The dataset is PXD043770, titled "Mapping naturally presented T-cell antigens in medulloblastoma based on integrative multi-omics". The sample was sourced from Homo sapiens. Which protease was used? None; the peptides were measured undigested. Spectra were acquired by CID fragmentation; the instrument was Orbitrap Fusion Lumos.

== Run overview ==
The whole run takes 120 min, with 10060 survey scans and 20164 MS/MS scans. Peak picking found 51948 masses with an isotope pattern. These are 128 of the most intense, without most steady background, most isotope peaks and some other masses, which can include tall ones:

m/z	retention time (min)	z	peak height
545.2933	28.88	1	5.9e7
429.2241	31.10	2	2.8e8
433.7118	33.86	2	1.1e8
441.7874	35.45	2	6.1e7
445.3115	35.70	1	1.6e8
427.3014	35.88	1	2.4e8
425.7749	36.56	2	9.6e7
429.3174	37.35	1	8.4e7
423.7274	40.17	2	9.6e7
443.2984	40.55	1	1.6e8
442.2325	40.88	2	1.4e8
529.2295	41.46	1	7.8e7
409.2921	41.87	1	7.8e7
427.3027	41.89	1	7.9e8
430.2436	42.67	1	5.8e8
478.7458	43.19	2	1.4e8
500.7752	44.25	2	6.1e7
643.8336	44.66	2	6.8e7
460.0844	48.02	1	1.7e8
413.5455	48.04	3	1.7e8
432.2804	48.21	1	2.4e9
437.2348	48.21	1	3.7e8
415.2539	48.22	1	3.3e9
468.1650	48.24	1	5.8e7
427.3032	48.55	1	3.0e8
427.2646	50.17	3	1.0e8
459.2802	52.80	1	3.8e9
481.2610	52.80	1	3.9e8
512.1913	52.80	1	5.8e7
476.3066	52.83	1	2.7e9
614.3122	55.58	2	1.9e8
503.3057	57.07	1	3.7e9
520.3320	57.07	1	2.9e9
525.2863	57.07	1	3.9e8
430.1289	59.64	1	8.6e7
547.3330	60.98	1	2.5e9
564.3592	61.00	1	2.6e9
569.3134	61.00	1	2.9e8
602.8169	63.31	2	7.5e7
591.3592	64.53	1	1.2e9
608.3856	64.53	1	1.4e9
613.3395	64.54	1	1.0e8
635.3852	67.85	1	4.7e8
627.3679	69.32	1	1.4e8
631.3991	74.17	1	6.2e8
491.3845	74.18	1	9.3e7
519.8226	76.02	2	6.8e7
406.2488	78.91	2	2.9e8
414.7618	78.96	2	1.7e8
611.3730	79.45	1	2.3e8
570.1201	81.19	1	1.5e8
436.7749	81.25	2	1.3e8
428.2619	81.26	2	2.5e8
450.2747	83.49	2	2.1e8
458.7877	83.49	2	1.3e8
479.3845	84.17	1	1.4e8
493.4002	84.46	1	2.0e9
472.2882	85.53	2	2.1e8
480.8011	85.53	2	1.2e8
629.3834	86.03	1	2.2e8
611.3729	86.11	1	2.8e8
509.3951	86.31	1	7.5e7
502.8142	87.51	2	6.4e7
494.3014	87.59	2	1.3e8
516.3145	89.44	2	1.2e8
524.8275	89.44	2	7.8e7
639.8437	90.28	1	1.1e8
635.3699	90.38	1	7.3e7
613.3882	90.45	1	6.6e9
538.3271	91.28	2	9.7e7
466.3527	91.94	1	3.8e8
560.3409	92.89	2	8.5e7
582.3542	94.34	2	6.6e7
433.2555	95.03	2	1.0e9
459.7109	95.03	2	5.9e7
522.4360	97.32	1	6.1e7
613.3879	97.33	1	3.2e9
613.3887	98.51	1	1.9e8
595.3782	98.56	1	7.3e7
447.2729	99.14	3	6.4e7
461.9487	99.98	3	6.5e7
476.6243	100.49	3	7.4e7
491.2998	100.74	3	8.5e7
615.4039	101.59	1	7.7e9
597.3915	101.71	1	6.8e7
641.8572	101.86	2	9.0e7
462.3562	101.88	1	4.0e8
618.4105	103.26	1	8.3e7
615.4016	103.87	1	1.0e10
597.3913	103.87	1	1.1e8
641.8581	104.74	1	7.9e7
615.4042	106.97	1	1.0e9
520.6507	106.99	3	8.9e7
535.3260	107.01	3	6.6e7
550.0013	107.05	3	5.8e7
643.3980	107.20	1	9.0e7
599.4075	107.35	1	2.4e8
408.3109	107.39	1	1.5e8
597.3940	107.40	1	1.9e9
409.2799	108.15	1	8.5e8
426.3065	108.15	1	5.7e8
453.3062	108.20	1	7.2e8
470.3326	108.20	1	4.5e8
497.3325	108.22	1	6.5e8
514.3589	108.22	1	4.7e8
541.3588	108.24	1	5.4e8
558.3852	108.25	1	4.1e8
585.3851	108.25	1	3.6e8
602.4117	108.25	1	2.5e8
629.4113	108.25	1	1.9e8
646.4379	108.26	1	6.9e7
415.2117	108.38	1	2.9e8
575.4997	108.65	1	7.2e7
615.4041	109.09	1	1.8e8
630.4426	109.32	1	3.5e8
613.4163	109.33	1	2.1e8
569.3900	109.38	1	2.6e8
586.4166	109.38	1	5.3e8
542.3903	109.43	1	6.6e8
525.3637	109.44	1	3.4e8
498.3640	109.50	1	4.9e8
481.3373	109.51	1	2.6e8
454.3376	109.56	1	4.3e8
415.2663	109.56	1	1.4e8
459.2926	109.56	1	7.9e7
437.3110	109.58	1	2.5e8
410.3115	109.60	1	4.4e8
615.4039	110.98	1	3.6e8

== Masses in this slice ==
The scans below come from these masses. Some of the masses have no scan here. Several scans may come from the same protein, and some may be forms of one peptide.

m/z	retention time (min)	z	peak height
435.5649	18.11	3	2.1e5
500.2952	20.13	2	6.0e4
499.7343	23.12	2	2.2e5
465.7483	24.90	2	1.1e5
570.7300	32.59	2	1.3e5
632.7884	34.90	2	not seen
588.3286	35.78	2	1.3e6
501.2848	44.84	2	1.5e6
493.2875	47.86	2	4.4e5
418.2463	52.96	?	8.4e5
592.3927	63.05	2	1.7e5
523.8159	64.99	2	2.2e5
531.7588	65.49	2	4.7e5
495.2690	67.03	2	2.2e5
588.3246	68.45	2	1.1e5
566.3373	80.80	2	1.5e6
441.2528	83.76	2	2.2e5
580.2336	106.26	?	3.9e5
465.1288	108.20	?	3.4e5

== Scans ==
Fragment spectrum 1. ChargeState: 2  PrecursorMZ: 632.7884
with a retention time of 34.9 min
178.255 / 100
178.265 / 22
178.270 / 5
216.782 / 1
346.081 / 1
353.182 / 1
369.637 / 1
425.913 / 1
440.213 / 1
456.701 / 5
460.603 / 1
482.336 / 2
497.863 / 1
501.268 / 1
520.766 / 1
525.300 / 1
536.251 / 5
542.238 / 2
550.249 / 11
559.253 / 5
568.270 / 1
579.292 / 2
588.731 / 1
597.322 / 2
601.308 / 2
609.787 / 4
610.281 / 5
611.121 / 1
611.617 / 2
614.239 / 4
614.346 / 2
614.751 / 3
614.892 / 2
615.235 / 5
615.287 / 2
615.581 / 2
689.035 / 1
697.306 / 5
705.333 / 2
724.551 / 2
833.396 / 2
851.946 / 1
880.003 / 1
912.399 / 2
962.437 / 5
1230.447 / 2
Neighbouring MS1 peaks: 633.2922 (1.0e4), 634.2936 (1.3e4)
ID: (pyro)-QQISQHQEHF [99%]
Matched peaks: 697.306 y5; 912.399 y7; 456.701 y7^2+; 353.182 b3; 440.213 b4; 568.270 b5; 705.333 b6; 833.396 b7; 962.437 b8; 550.249 b9^2+; 542.238 y4-H2O

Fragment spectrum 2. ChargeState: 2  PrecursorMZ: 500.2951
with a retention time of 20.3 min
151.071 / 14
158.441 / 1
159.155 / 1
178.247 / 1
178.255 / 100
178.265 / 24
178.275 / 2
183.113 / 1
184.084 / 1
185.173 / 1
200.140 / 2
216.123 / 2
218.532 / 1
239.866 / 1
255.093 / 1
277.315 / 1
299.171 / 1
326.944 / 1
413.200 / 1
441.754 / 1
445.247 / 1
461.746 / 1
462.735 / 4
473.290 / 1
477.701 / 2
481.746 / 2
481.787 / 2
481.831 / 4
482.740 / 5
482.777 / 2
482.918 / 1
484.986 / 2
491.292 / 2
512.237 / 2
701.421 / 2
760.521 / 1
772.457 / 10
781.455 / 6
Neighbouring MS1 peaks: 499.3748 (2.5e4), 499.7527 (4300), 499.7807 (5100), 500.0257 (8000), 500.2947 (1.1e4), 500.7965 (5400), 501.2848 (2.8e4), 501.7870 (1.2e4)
ID: no reliable match

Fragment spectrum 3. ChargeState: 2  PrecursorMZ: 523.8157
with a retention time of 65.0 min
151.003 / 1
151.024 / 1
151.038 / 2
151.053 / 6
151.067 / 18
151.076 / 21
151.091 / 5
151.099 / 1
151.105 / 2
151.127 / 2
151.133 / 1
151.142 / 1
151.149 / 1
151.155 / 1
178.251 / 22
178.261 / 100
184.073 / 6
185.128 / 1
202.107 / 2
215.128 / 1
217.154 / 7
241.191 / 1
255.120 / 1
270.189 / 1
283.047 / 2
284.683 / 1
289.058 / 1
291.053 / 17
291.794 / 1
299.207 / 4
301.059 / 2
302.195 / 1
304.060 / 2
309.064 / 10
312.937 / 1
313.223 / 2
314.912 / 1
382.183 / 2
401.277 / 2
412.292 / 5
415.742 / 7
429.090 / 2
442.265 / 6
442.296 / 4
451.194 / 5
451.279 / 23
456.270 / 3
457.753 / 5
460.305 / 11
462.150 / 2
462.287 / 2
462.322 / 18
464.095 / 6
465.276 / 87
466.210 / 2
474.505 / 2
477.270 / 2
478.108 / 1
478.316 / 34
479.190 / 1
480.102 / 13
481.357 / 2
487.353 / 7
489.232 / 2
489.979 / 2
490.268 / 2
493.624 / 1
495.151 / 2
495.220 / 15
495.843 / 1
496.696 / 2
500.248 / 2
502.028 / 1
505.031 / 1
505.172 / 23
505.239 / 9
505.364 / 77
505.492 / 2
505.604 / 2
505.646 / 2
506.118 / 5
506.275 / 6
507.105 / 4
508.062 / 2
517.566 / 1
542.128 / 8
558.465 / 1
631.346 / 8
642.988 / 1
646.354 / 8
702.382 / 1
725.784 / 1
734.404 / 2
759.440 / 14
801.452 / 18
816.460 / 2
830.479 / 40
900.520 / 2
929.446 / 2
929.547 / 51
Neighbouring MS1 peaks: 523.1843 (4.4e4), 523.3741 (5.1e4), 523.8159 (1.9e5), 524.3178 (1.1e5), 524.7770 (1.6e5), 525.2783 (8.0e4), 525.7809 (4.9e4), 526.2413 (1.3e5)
ID: KALEGFIAVV [99%]
Matched peaks: 217.154 y2; 401.277 y4; 734.404 y7; 313.223 b3; 442.265 b4; 646.354 b6; 759.440 b7; 830.479 b8; 415.742 b8^2+; 929.547 b9; 465.276 b9^2+; 900.520 y9-H2O; 456.270 b9-H2O^2+

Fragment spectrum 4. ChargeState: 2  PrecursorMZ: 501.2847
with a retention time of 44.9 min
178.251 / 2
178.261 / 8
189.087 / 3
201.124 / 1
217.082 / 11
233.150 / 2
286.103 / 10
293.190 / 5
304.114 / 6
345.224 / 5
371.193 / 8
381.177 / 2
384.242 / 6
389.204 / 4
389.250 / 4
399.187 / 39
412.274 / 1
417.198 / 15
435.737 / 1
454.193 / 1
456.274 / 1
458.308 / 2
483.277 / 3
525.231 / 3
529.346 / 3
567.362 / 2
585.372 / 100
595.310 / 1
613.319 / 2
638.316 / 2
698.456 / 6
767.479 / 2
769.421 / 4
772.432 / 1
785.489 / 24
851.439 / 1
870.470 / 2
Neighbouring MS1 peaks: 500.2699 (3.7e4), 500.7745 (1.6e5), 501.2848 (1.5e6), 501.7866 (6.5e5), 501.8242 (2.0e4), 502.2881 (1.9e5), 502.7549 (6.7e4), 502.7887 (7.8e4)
ID: SESLPVRTL [99%]
Matched peaks: 233.150 y2; 389.250 y3; 585.372 y5; 293.190 y5^2+; 698.456 y6; 785.489 y7; 217.082 b2; 304.114 b3; 417.198 b4; 613.319 b6; 769.421 b7; 870.470 b8; 435.737 b8^2+; 567.362 y5-H2O; 767.479 y7-H2O; 384.242 y7-H2O^2+; 286.103 b3-H2O; 399.187 b4-H2O; 595.310 b6-H2O; 189.087 a2; 389.204 a4; 201.124 internal SL
Probably mixed in: EVGGEALGRL (2+, m/z 500.77): 345.224 y3; 458.308 y4; 529.346 y5; 772.432 y8

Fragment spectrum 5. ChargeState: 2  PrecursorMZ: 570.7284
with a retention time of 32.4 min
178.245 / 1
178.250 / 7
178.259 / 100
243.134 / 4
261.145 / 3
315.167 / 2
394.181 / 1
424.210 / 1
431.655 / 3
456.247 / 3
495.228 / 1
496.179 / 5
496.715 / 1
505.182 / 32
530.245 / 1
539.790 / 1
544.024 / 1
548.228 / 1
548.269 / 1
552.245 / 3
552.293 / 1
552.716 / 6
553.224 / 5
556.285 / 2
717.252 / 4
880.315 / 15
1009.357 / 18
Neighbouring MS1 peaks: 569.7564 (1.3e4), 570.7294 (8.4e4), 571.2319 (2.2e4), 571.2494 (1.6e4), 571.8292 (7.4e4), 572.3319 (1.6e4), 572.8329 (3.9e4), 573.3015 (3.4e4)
ID: HESM(ox)ESYEL [90%]
Matched peaks: 261.145 y2; 424.210 y3; 717.252 b6; 880.315 b7; 1009.357 b8; 505.182 b8^2+; 243.134 y2-H2O; 431.655 b7-H2O^2+; 496.179 b8-H2O^2+

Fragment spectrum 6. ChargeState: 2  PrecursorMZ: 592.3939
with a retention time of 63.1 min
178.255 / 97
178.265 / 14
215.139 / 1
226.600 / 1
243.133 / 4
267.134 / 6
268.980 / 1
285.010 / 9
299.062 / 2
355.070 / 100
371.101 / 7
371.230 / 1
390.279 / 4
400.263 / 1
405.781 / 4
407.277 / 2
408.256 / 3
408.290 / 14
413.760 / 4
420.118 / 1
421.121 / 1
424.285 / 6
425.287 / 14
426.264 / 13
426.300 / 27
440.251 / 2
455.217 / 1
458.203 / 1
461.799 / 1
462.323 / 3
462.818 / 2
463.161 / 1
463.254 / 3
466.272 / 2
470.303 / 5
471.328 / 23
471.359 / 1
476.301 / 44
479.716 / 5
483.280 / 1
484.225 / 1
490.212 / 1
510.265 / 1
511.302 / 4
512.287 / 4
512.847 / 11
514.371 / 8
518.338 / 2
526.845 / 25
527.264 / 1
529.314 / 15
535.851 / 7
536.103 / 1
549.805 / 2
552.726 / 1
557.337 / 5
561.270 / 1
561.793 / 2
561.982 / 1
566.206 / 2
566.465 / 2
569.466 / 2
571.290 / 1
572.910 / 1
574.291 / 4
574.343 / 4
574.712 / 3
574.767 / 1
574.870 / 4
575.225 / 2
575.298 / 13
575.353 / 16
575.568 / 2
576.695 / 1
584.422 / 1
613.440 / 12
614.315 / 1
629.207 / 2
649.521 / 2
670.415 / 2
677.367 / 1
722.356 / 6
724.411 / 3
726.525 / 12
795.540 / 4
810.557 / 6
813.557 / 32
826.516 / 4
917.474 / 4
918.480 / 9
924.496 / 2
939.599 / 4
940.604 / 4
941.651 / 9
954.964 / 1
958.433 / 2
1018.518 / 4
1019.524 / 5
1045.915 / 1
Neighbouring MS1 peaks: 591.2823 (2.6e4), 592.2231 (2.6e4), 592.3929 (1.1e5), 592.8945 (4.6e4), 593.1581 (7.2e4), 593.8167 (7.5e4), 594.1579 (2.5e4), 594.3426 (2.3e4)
ID: LEKSLVRLLL [99%]
Matched peaks: 514.371 y4; 613.440 y5; 726.525 y6; 813.557 y7; 407.277 y7^2+; 941.651 y8; 471.328 y8^2+; 535.851 y9^2+; 243.133 b2; 371.230 b3; 670.415 b6; 826.516 b7; 413.760 b7^2+; 939.599 b8; 470.303 b8^2+; 526.845 b9^2+; 795.540 y7-H2O; 462.323 y8-H2O^2+; 462.818 y8-NH3^2+; 440.251 b4-H2O; 215.139 a2; 940.604 b8 iso1

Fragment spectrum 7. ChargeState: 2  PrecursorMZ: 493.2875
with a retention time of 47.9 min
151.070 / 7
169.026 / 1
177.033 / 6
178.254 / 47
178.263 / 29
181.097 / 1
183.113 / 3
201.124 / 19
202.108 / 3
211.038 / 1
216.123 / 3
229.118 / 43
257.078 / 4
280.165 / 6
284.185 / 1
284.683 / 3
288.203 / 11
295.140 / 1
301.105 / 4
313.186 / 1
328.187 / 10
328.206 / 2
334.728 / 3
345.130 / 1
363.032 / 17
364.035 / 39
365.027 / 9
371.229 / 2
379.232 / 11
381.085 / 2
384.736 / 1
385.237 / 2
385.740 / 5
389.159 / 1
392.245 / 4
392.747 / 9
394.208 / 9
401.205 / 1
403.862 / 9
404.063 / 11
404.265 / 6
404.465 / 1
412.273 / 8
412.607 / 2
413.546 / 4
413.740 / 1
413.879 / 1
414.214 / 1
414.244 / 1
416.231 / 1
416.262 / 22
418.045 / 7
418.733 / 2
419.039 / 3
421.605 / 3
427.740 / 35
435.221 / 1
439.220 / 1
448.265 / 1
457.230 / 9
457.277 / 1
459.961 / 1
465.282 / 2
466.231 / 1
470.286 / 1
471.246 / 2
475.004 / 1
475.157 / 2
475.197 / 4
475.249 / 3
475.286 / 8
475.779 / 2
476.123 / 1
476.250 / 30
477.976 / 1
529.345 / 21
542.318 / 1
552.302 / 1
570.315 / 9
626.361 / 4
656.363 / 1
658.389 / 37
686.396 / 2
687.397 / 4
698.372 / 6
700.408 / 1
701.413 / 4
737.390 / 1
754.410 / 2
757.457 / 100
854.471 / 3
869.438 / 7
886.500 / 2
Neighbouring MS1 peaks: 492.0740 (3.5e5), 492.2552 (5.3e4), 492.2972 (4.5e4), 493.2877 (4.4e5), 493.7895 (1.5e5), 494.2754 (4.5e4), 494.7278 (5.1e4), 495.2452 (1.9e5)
ID: VEVEIQRL [99%]
Matched peaks: 288.203 y2; 416.262 y3; 529.345 y4; 658.389 y5; 757.457 y6; 379.232 y6^2+; 886.500 y7; 229.118 b2; 328.187 b3; 457.230 b4; 570.315 b5; 698.372 b6; 854.471 b7; 427.740 b7^2+; 439.220 b4-H2O; 552.302 b5-H2O; 418.733 b7-H2O^2+; 201.124 a2; 542.318 a5; 471.246 internal EVEI

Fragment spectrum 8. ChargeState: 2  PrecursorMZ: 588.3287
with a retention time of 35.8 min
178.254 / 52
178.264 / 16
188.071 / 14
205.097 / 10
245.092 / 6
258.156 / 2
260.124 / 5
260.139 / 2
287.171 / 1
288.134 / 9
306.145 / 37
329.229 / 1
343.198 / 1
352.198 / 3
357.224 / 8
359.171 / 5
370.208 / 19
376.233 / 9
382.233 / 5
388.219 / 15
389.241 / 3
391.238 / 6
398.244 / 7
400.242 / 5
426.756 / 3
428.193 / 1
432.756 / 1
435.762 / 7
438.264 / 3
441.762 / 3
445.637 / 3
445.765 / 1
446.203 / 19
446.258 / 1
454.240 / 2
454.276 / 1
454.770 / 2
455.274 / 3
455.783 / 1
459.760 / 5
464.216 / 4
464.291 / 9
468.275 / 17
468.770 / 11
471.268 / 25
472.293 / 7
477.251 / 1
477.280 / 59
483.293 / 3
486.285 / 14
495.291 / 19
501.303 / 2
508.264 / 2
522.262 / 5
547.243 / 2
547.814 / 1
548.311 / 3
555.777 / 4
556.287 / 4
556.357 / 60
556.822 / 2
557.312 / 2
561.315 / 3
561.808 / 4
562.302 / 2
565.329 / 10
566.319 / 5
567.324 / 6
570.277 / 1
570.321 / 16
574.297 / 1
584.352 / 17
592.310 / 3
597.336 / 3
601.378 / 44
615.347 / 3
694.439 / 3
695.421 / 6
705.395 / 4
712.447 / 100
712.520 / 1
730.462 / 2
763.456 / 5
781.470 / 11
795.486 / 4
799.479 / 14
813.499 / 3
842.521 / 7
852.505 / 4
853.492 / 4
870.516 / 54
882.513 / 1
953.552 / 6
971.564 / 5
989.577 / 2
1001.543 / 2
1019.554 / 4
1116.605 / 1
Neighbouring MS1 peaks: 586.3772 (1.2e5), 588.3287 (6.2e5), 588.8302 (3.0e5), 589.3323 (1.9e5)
ID: RTVNLKSATW [99%]
Matched peaks: 205.097 y1; 306.145 y2; 464.216 y4; 592.310 y5; 705.395 y6; 459.760 y8^2+; 1019.554 y9; 258.156 b2; 357.224 b3; 471.268 b4; 584.352 b5; 712.447 b6; 799.479 b7; 400.242 b7^2+; 870.516 b8; 435.762 b8^2+; 971.564 b9; 486.285 b9^2+; 288.134 y2-H2O; 359.171 y3-H2O; 446.203 y4-H2O; 574.297 y5-H2O; 1001.543 y9-H2O; 454.240 b4-NH3; 567.324 b5-NH3; 694.439 b6-H2O; 695.421 b6-NH3; 781.470 b7-H2O; 391.238 b7-H2O^2+; 852.505 b8-H2O; 853.492 b8-NH3; 426.756 b8-H2O^2+; 953.552 b9-H2O; 477.280 b9-H2O^2+; 329.229 a3; 556.357 a5; 842.521 a8; 260.124 internal SAT; 287.171 internal KSA; 388.219 internal KSAT

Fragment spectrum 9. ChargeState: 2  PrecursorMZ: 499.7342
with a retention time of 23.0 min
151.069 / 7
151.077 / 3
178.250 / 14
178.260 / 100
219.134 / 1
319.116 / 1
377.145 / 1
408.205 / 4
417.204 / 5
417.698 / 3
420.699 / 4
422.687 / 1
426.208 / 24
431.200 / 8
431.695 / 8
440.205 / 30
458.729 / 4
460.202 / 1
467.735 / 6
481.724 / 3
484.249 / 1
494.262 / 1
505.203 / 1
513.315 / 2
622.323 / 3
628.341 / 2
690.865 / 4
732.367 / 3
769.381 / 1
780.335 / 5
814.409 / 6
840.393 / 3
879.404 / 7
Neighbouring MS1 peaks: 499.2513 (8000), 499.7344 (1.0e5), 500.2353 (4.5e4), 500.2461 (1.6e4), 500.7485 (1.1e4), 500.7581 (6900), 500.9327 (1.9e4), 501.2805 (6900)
ID: not identified

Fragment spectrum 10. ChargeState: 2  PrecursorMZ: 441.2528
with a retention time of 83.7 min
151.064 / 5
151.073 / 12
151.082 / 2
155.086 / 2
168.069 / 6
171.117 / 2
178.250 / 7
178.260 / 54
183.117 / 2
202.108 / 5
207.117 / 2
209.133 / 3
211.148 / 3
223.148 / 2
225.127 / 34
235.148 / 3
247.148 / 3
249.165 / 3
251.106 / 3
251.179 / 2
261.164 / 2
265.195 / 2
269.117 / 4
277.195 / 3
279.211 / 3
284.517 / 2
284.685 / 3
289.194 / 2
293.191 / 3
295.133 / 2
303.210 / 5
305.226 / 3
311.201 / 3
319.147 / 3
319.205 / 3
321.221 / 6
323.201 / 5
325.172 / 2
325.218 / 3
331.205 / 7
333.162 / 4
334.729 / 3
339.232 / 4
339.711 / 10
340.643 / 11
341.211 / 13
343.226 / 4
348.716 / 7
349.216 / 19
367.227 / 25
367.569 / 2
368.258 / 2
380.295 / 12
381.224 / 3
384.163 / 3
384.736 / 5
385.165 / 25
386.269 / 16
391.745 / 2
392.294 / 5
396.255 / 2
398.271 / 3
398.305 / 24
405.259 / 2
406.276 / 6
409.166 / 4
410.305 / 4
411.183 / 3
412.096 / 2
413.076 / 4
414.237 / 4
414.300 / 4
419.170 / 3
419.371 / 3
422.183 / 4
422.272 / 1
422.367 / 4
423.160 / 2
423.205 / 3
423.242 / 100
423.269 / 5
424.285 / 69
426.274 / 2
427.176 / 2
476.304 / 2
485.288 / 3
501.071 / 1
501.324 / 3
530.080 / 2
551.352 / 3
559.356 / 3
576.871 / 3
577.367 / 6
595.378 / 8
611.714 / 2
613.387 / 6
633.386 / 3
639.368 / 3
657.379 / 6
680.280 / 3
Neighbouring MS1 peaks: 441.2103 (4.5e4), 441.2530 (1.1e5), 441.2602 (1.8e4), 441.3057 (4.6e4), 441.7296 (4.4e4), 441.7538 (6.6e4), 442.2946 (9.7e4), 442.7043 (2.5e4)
ID: no peptide assigned

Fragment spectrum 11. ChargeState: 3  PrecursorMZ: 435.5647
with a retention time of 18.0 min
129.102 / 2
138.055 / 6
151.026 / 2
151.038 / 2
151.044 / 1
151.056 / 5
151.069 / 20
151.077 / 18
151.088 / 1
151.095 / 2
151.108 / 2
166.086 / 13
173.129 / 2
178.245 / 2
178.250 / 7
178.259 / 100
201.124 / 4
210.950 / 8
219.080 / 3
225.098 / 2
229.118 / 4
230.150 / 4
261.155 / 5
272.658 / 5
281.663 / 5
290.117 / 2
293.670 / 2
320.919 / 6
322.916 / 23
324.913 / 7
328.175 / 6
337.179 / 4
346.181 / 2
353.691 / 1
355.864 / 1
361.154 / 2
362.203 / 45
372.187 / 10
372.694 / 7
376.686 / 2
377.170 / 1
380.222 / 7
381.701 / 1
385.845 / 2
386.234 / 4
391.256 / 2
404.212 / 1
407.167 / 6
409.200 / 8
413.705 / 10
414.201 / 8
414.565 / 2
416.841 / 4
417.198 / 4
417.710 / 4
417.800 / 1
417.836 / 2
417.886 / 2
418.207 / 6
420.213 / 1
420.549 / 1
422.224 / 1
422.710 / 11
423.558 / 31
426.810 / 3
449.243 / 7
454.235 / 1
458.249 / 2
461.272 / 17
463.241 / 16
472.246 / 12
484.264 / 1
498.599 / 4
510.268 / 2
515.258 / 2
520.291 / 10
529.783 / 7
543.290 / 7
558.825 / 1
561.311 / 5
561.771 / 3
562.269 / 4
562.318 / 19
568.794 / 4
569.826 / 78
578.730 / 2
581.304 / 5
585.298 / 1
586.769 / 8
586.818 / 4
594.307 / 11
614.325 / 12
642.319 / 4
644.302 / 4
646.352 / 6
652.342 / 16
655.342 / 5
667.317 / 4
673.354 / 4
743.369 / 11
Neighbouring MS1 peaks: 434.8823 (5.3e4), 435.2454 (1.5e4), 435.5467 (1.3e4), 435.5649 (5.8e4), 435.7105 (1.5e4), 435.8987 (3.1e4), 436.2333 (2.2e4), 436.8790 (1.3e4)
ID: VERSAAETVTKGG [99%]
Matched peaks: 261.155 y3; 362.203 y4; 461.272 y5; 562.318 y6; 281.663 y6^2+; 346.181 y7^2+; 381.701 y8^2+; 229.118 b2; 543.290 b5; 614.325 b6; 743.369 b7; 372.187 b7^2+; 422.710 b8^2+; 586.818 b11^2+; 272.658 y6-H2O^2+; 673.354 y7-H2O; 337.179 y7-H2O^2+; 372.694 y8-H2O^2+; 529.783 y11-H2O^2+; 594.307 y12-H2O^2+; 413.705 b8-H2O^2+; 414.201 b8-NH3^2+; 463.241 b9-H2O^2+; 201.124 a2

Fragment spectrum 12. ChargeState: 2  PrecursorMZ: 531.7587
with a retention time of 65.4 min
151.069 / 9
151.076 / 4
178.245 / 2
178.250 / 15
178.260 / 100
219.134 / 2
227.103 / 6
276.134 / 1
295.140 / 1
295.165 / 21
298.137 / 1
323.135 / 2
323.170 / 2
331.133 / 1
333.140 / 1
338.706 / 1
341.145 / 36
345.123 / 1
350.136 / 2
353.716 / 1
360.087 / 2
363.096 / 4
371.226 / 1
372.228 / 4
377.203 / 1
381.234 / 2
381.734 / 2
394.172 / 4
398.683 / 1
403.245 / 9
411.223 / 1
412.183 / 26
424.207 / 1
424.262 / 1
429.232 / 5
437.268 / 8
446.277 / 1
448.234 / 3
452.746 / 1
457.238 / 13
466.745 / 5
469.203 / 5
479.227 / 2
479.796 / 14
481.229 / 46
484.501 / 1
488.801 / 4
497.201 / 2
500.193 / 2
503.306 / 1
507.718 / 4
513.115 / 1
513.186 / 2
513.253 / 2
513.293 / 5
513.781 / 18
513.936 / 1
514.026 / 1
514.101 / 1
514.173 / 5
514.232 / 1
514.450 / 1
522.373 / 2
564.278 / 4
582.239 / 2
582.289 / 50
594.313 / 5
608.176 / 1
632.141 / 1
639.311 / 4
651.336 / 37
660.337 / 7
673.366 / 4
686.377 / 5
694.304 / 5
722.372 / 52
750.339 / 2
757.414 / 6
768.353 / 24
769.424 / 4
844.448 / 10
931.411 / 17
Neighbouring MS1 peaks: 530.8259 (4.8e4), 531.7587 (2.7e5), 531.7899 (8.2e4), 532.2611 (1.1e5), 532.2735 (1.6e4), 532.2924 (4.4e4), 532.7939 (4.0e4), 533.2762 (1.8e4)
ID: GGPEAGLGEYL [99%]
Matched peaks: 295.165 y2; 424.207 y3; 481.229 y4; 594.313 y5; 651.336 y6; 722.372 y7; 341.145 b4; 412.183 b5; 469.203 b6; 582.289 b7; 639.311 b8; 768.353 b9; 931.411 b10; 323.135 b4-H2O; 394.172 b5-H2O; 564.278 b7-H2O; 750.339 b9-H2O; 227.103 internal PE; 298.137 internal PEA; 350.136 internal GEY
Probably mixed in: RVFPWASSL (2+, m/z 531.79): 219.134 y2; 377.203 y4; 403.245 b3; 660.337 y6; 686.377 b5; 757.414 b6; 844.448 b7

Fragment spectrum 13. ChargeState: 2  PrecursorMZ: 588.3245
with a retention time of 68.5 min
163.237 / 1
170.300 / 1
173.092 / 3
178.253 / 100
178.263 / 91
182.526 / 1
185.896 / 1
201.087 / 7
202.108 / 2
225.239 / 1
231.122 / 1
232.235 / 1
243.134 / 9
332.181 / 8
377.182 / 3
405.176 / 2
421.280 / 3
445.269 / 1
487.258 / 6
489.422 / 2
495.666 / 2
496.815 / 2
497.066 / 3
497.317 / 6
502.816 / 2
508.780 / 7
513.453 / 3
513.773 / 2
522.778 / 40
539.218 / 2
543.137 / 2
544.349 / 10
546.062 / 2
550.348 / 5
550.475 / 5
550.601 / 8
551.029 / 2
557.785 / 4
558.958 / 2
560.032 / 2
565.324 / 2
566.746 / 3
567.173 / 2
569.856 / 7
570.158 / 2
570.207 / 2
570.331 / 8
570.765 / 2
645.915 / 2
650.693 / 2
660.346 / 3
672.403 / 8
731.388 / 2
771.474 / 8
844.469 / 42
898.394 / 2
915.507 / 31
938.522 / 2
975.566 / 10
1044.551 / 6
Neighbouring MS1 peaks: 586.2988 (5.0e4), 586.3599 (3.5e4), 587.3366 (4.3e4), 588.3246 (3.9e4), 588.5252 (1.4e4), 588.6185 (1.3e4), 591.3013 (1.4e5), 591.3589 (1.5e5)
ID: AEGFVRALAEL [99%]
Matched peaks: 332.181 y3; 445.269 y4; 672.403 y6; 771.474 y7; 975.566 y9; 201.087 b2; 405.176 b4; 660.346 b6; 731.388 b7; 844.469 b8; 915.507 b9; 1044.551 b10; 522.778 b10^2+; 243.134 y2-H2O; 513.773 b10-H2O^2+; 173.092 a2; 377.182 a4

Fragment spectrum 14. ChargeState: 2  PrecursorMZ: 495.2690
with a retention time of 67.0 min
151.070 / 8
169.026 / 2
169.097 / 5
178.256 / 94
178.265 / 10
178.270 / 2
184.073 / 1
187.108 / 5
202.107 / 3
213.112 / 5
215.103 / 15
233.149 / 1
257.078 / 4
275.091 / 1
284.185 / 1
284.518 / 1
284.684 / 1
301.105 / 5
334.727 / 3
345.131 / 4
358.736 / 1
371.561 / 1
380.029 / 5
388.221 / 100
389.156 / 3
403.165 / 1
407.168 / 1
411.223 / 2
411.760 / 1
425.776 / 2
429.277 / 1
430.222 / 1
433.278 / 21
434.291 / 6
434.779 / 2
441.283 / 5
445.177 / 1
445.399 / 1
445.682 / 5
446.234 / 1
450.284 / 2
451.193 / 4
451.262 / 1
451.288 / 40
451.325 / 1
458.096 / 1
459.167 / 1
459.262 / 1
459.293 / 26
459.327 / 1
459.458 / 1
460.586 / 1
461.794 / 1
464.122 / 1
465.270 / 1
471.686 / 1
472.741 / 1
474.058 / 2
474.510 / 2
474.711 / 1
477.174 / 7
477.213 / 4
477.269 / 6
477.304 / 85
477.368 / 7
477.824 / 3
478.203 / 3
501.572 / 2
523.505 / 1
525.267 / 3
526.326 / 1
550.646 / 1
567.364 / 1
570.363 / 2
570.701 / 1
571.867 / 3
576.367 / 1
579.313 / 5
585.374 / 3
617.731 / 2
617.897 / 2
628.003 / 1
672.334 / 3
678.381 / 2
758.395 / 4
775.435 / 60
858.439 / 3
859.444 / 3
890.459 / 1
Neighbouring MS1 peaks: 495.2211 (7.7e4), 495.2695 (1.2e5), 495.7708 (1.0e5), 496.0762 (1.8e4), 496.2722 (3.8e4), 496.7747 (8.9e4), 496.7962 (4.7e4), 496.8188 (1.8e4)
ID: VDPVNSVFL [99%]
Matched peaks: 465.270 y4; 579.313 y5; 678.381 y6; 775.435 y7; 890.459 y8; 215.103 b2; 411.223 b4; 525.267 b5; 858.439 b8; 187.108 a2; 859.444 b8 iso1

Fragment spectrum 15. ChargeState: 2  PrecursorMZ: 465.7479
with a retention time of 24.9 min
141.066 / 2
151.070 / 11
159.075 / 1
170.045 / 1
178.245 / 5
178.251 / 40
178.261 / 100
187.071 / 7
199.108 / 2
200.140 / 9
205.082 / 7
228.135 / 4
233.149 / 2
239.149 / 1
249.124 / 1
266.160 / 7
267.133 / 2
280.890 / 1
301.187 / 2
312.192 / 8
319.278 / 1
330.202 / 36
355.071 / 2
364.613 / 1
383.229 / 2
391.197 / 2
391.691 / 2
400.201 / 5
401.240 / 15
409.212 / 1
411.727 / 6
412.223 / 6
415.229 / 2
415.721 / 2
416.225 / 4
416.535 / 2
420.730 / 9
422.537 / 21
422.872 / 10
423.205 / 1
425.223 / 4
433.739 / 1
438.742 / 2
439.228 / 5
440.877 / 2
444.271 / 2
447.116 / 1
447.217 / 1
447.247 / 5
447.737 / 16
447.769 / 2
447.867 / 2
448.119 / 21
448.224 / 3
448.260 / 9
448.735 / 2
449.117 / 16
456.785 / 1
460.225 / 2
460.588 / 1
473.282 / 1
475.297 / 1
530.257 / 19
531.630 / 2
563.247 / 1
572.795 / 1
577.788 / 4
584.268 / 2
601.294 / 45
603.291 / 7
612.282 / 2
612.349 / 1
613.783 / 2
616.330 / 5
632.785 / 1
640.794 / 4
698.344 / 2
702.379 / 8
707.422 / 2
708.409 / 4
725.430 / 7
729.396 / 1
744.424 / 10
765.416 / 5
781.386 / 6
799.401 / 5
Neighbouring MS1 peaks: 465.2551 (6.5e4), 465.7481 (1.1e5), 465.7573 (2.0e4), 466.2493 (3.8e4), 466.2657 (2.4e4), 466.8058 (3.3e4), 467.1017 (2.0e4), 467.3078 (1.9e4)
ID: GEKSQAPTL [99%]
Matched peaks: 233.149 y2; 330.202 y3; 401.240 y4; 616.330 y6; 744.424 y7; 187.071 b2; 530.257 b5; 601.294 b6; 698.344 b7; 799.401 b8; 400.201 b8^2+; 312.192 y3-H2O; 383.229 y4-H2O; 584.268 b6-NH3; 781.386 b8-H2O; 391.197 b8-H2O^2+; 391.691 b8-NH3^2+; 159.075 a2; 415.229 internal KSQA

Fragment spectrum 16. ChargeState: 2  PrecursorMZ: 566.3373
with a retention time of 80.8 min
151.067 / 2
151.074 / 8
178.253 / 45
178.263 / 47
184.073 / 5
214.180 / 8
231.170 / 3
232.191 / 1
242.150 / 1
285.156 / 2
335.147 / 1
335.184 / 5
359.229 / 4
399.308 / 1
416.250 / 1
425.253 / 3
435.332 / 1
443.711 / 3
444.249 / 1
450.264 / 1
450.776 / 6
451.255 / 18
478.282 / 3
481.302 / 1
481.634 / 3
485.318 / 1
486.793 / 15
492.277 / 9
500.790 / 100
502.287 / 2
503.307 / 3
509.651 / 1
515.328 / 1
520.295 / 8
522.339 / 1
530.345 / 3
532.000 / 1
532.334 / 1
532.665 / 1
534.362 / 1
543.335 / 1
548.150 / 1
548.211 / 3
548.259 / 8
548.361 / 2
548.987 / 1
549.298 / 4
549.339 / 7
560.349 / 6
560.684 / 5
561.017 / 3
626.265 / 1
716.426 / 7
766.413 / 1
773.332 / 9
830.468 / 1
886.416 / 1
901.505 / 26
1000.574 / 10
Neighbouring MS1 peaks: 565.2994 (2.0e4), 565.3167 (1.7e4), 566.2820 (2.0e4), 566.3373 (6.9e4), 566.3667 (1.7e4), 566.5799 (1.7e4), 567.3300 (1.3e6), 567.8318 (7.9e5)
ID: RLFLWNAVL [98%]
Matched peaks: 231.170 y2; 416.250 y4; 530.345 b4; 716.426 b5; 830.468 b6; 901.505 b7; 451.255 b7^2+; 1000.574 b8; 500.790 b8^2+; 492.277 b8-NH3^2+; 285.156 internal NAV

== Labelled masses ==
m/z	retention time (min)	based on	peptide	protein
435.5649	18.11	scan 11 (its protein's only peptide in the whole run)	VERSAAETVTKGG	HSPE1 (rests on one peptide)
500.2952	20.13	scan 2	no label	-
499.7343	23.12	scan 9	no label	-
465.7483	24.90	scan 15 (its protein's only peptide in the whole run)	GEKSQAPTL	TRIM4 (rests on one peptide)
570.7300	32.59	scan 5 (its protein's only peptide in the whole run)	HESM(ox)ESYEL	MGP (rests on one peptide)
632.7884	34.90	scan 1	(pyro)-QQISQHQEHF	RAD23B
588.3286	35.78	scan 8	RTVNLKSATW	EPAS1
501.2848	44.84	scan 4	SESLPVRTL	FNDC3B
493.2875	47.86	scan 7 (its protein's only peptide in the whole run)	VEVEIQRL	CD163 (rests on one peptide)
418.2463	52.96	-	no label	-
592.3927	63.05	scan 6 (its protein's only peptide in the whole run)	LEKSLVRLLL	RNASE1 (rests on one peptide)
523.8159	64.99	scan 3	KALEGFIAVV	EPAS1
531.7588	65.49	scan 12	GGPEAGLGEYL	FTL
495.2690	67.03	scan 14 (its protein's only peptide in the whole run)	VDPVNSVFL	DSP (rests on one peptide)
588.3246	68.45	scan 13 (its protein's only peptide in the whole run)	AEGFVRALAEL	JUN (rests on one peptide)
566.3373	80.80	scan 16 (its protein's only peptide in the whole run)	RLFLWNAVL	FKBP14 (rests on one peptide)
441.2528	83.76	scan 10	no label	-
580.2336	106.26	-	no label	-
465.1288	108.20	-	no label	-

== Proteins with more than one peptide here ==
- Scans 3 and 8: 2 peptides of Endothelial PAS domain-containing protein 1 (EPAS1, Q99814). These scans cover residues 93-102 and 181-190 of its 870 residues.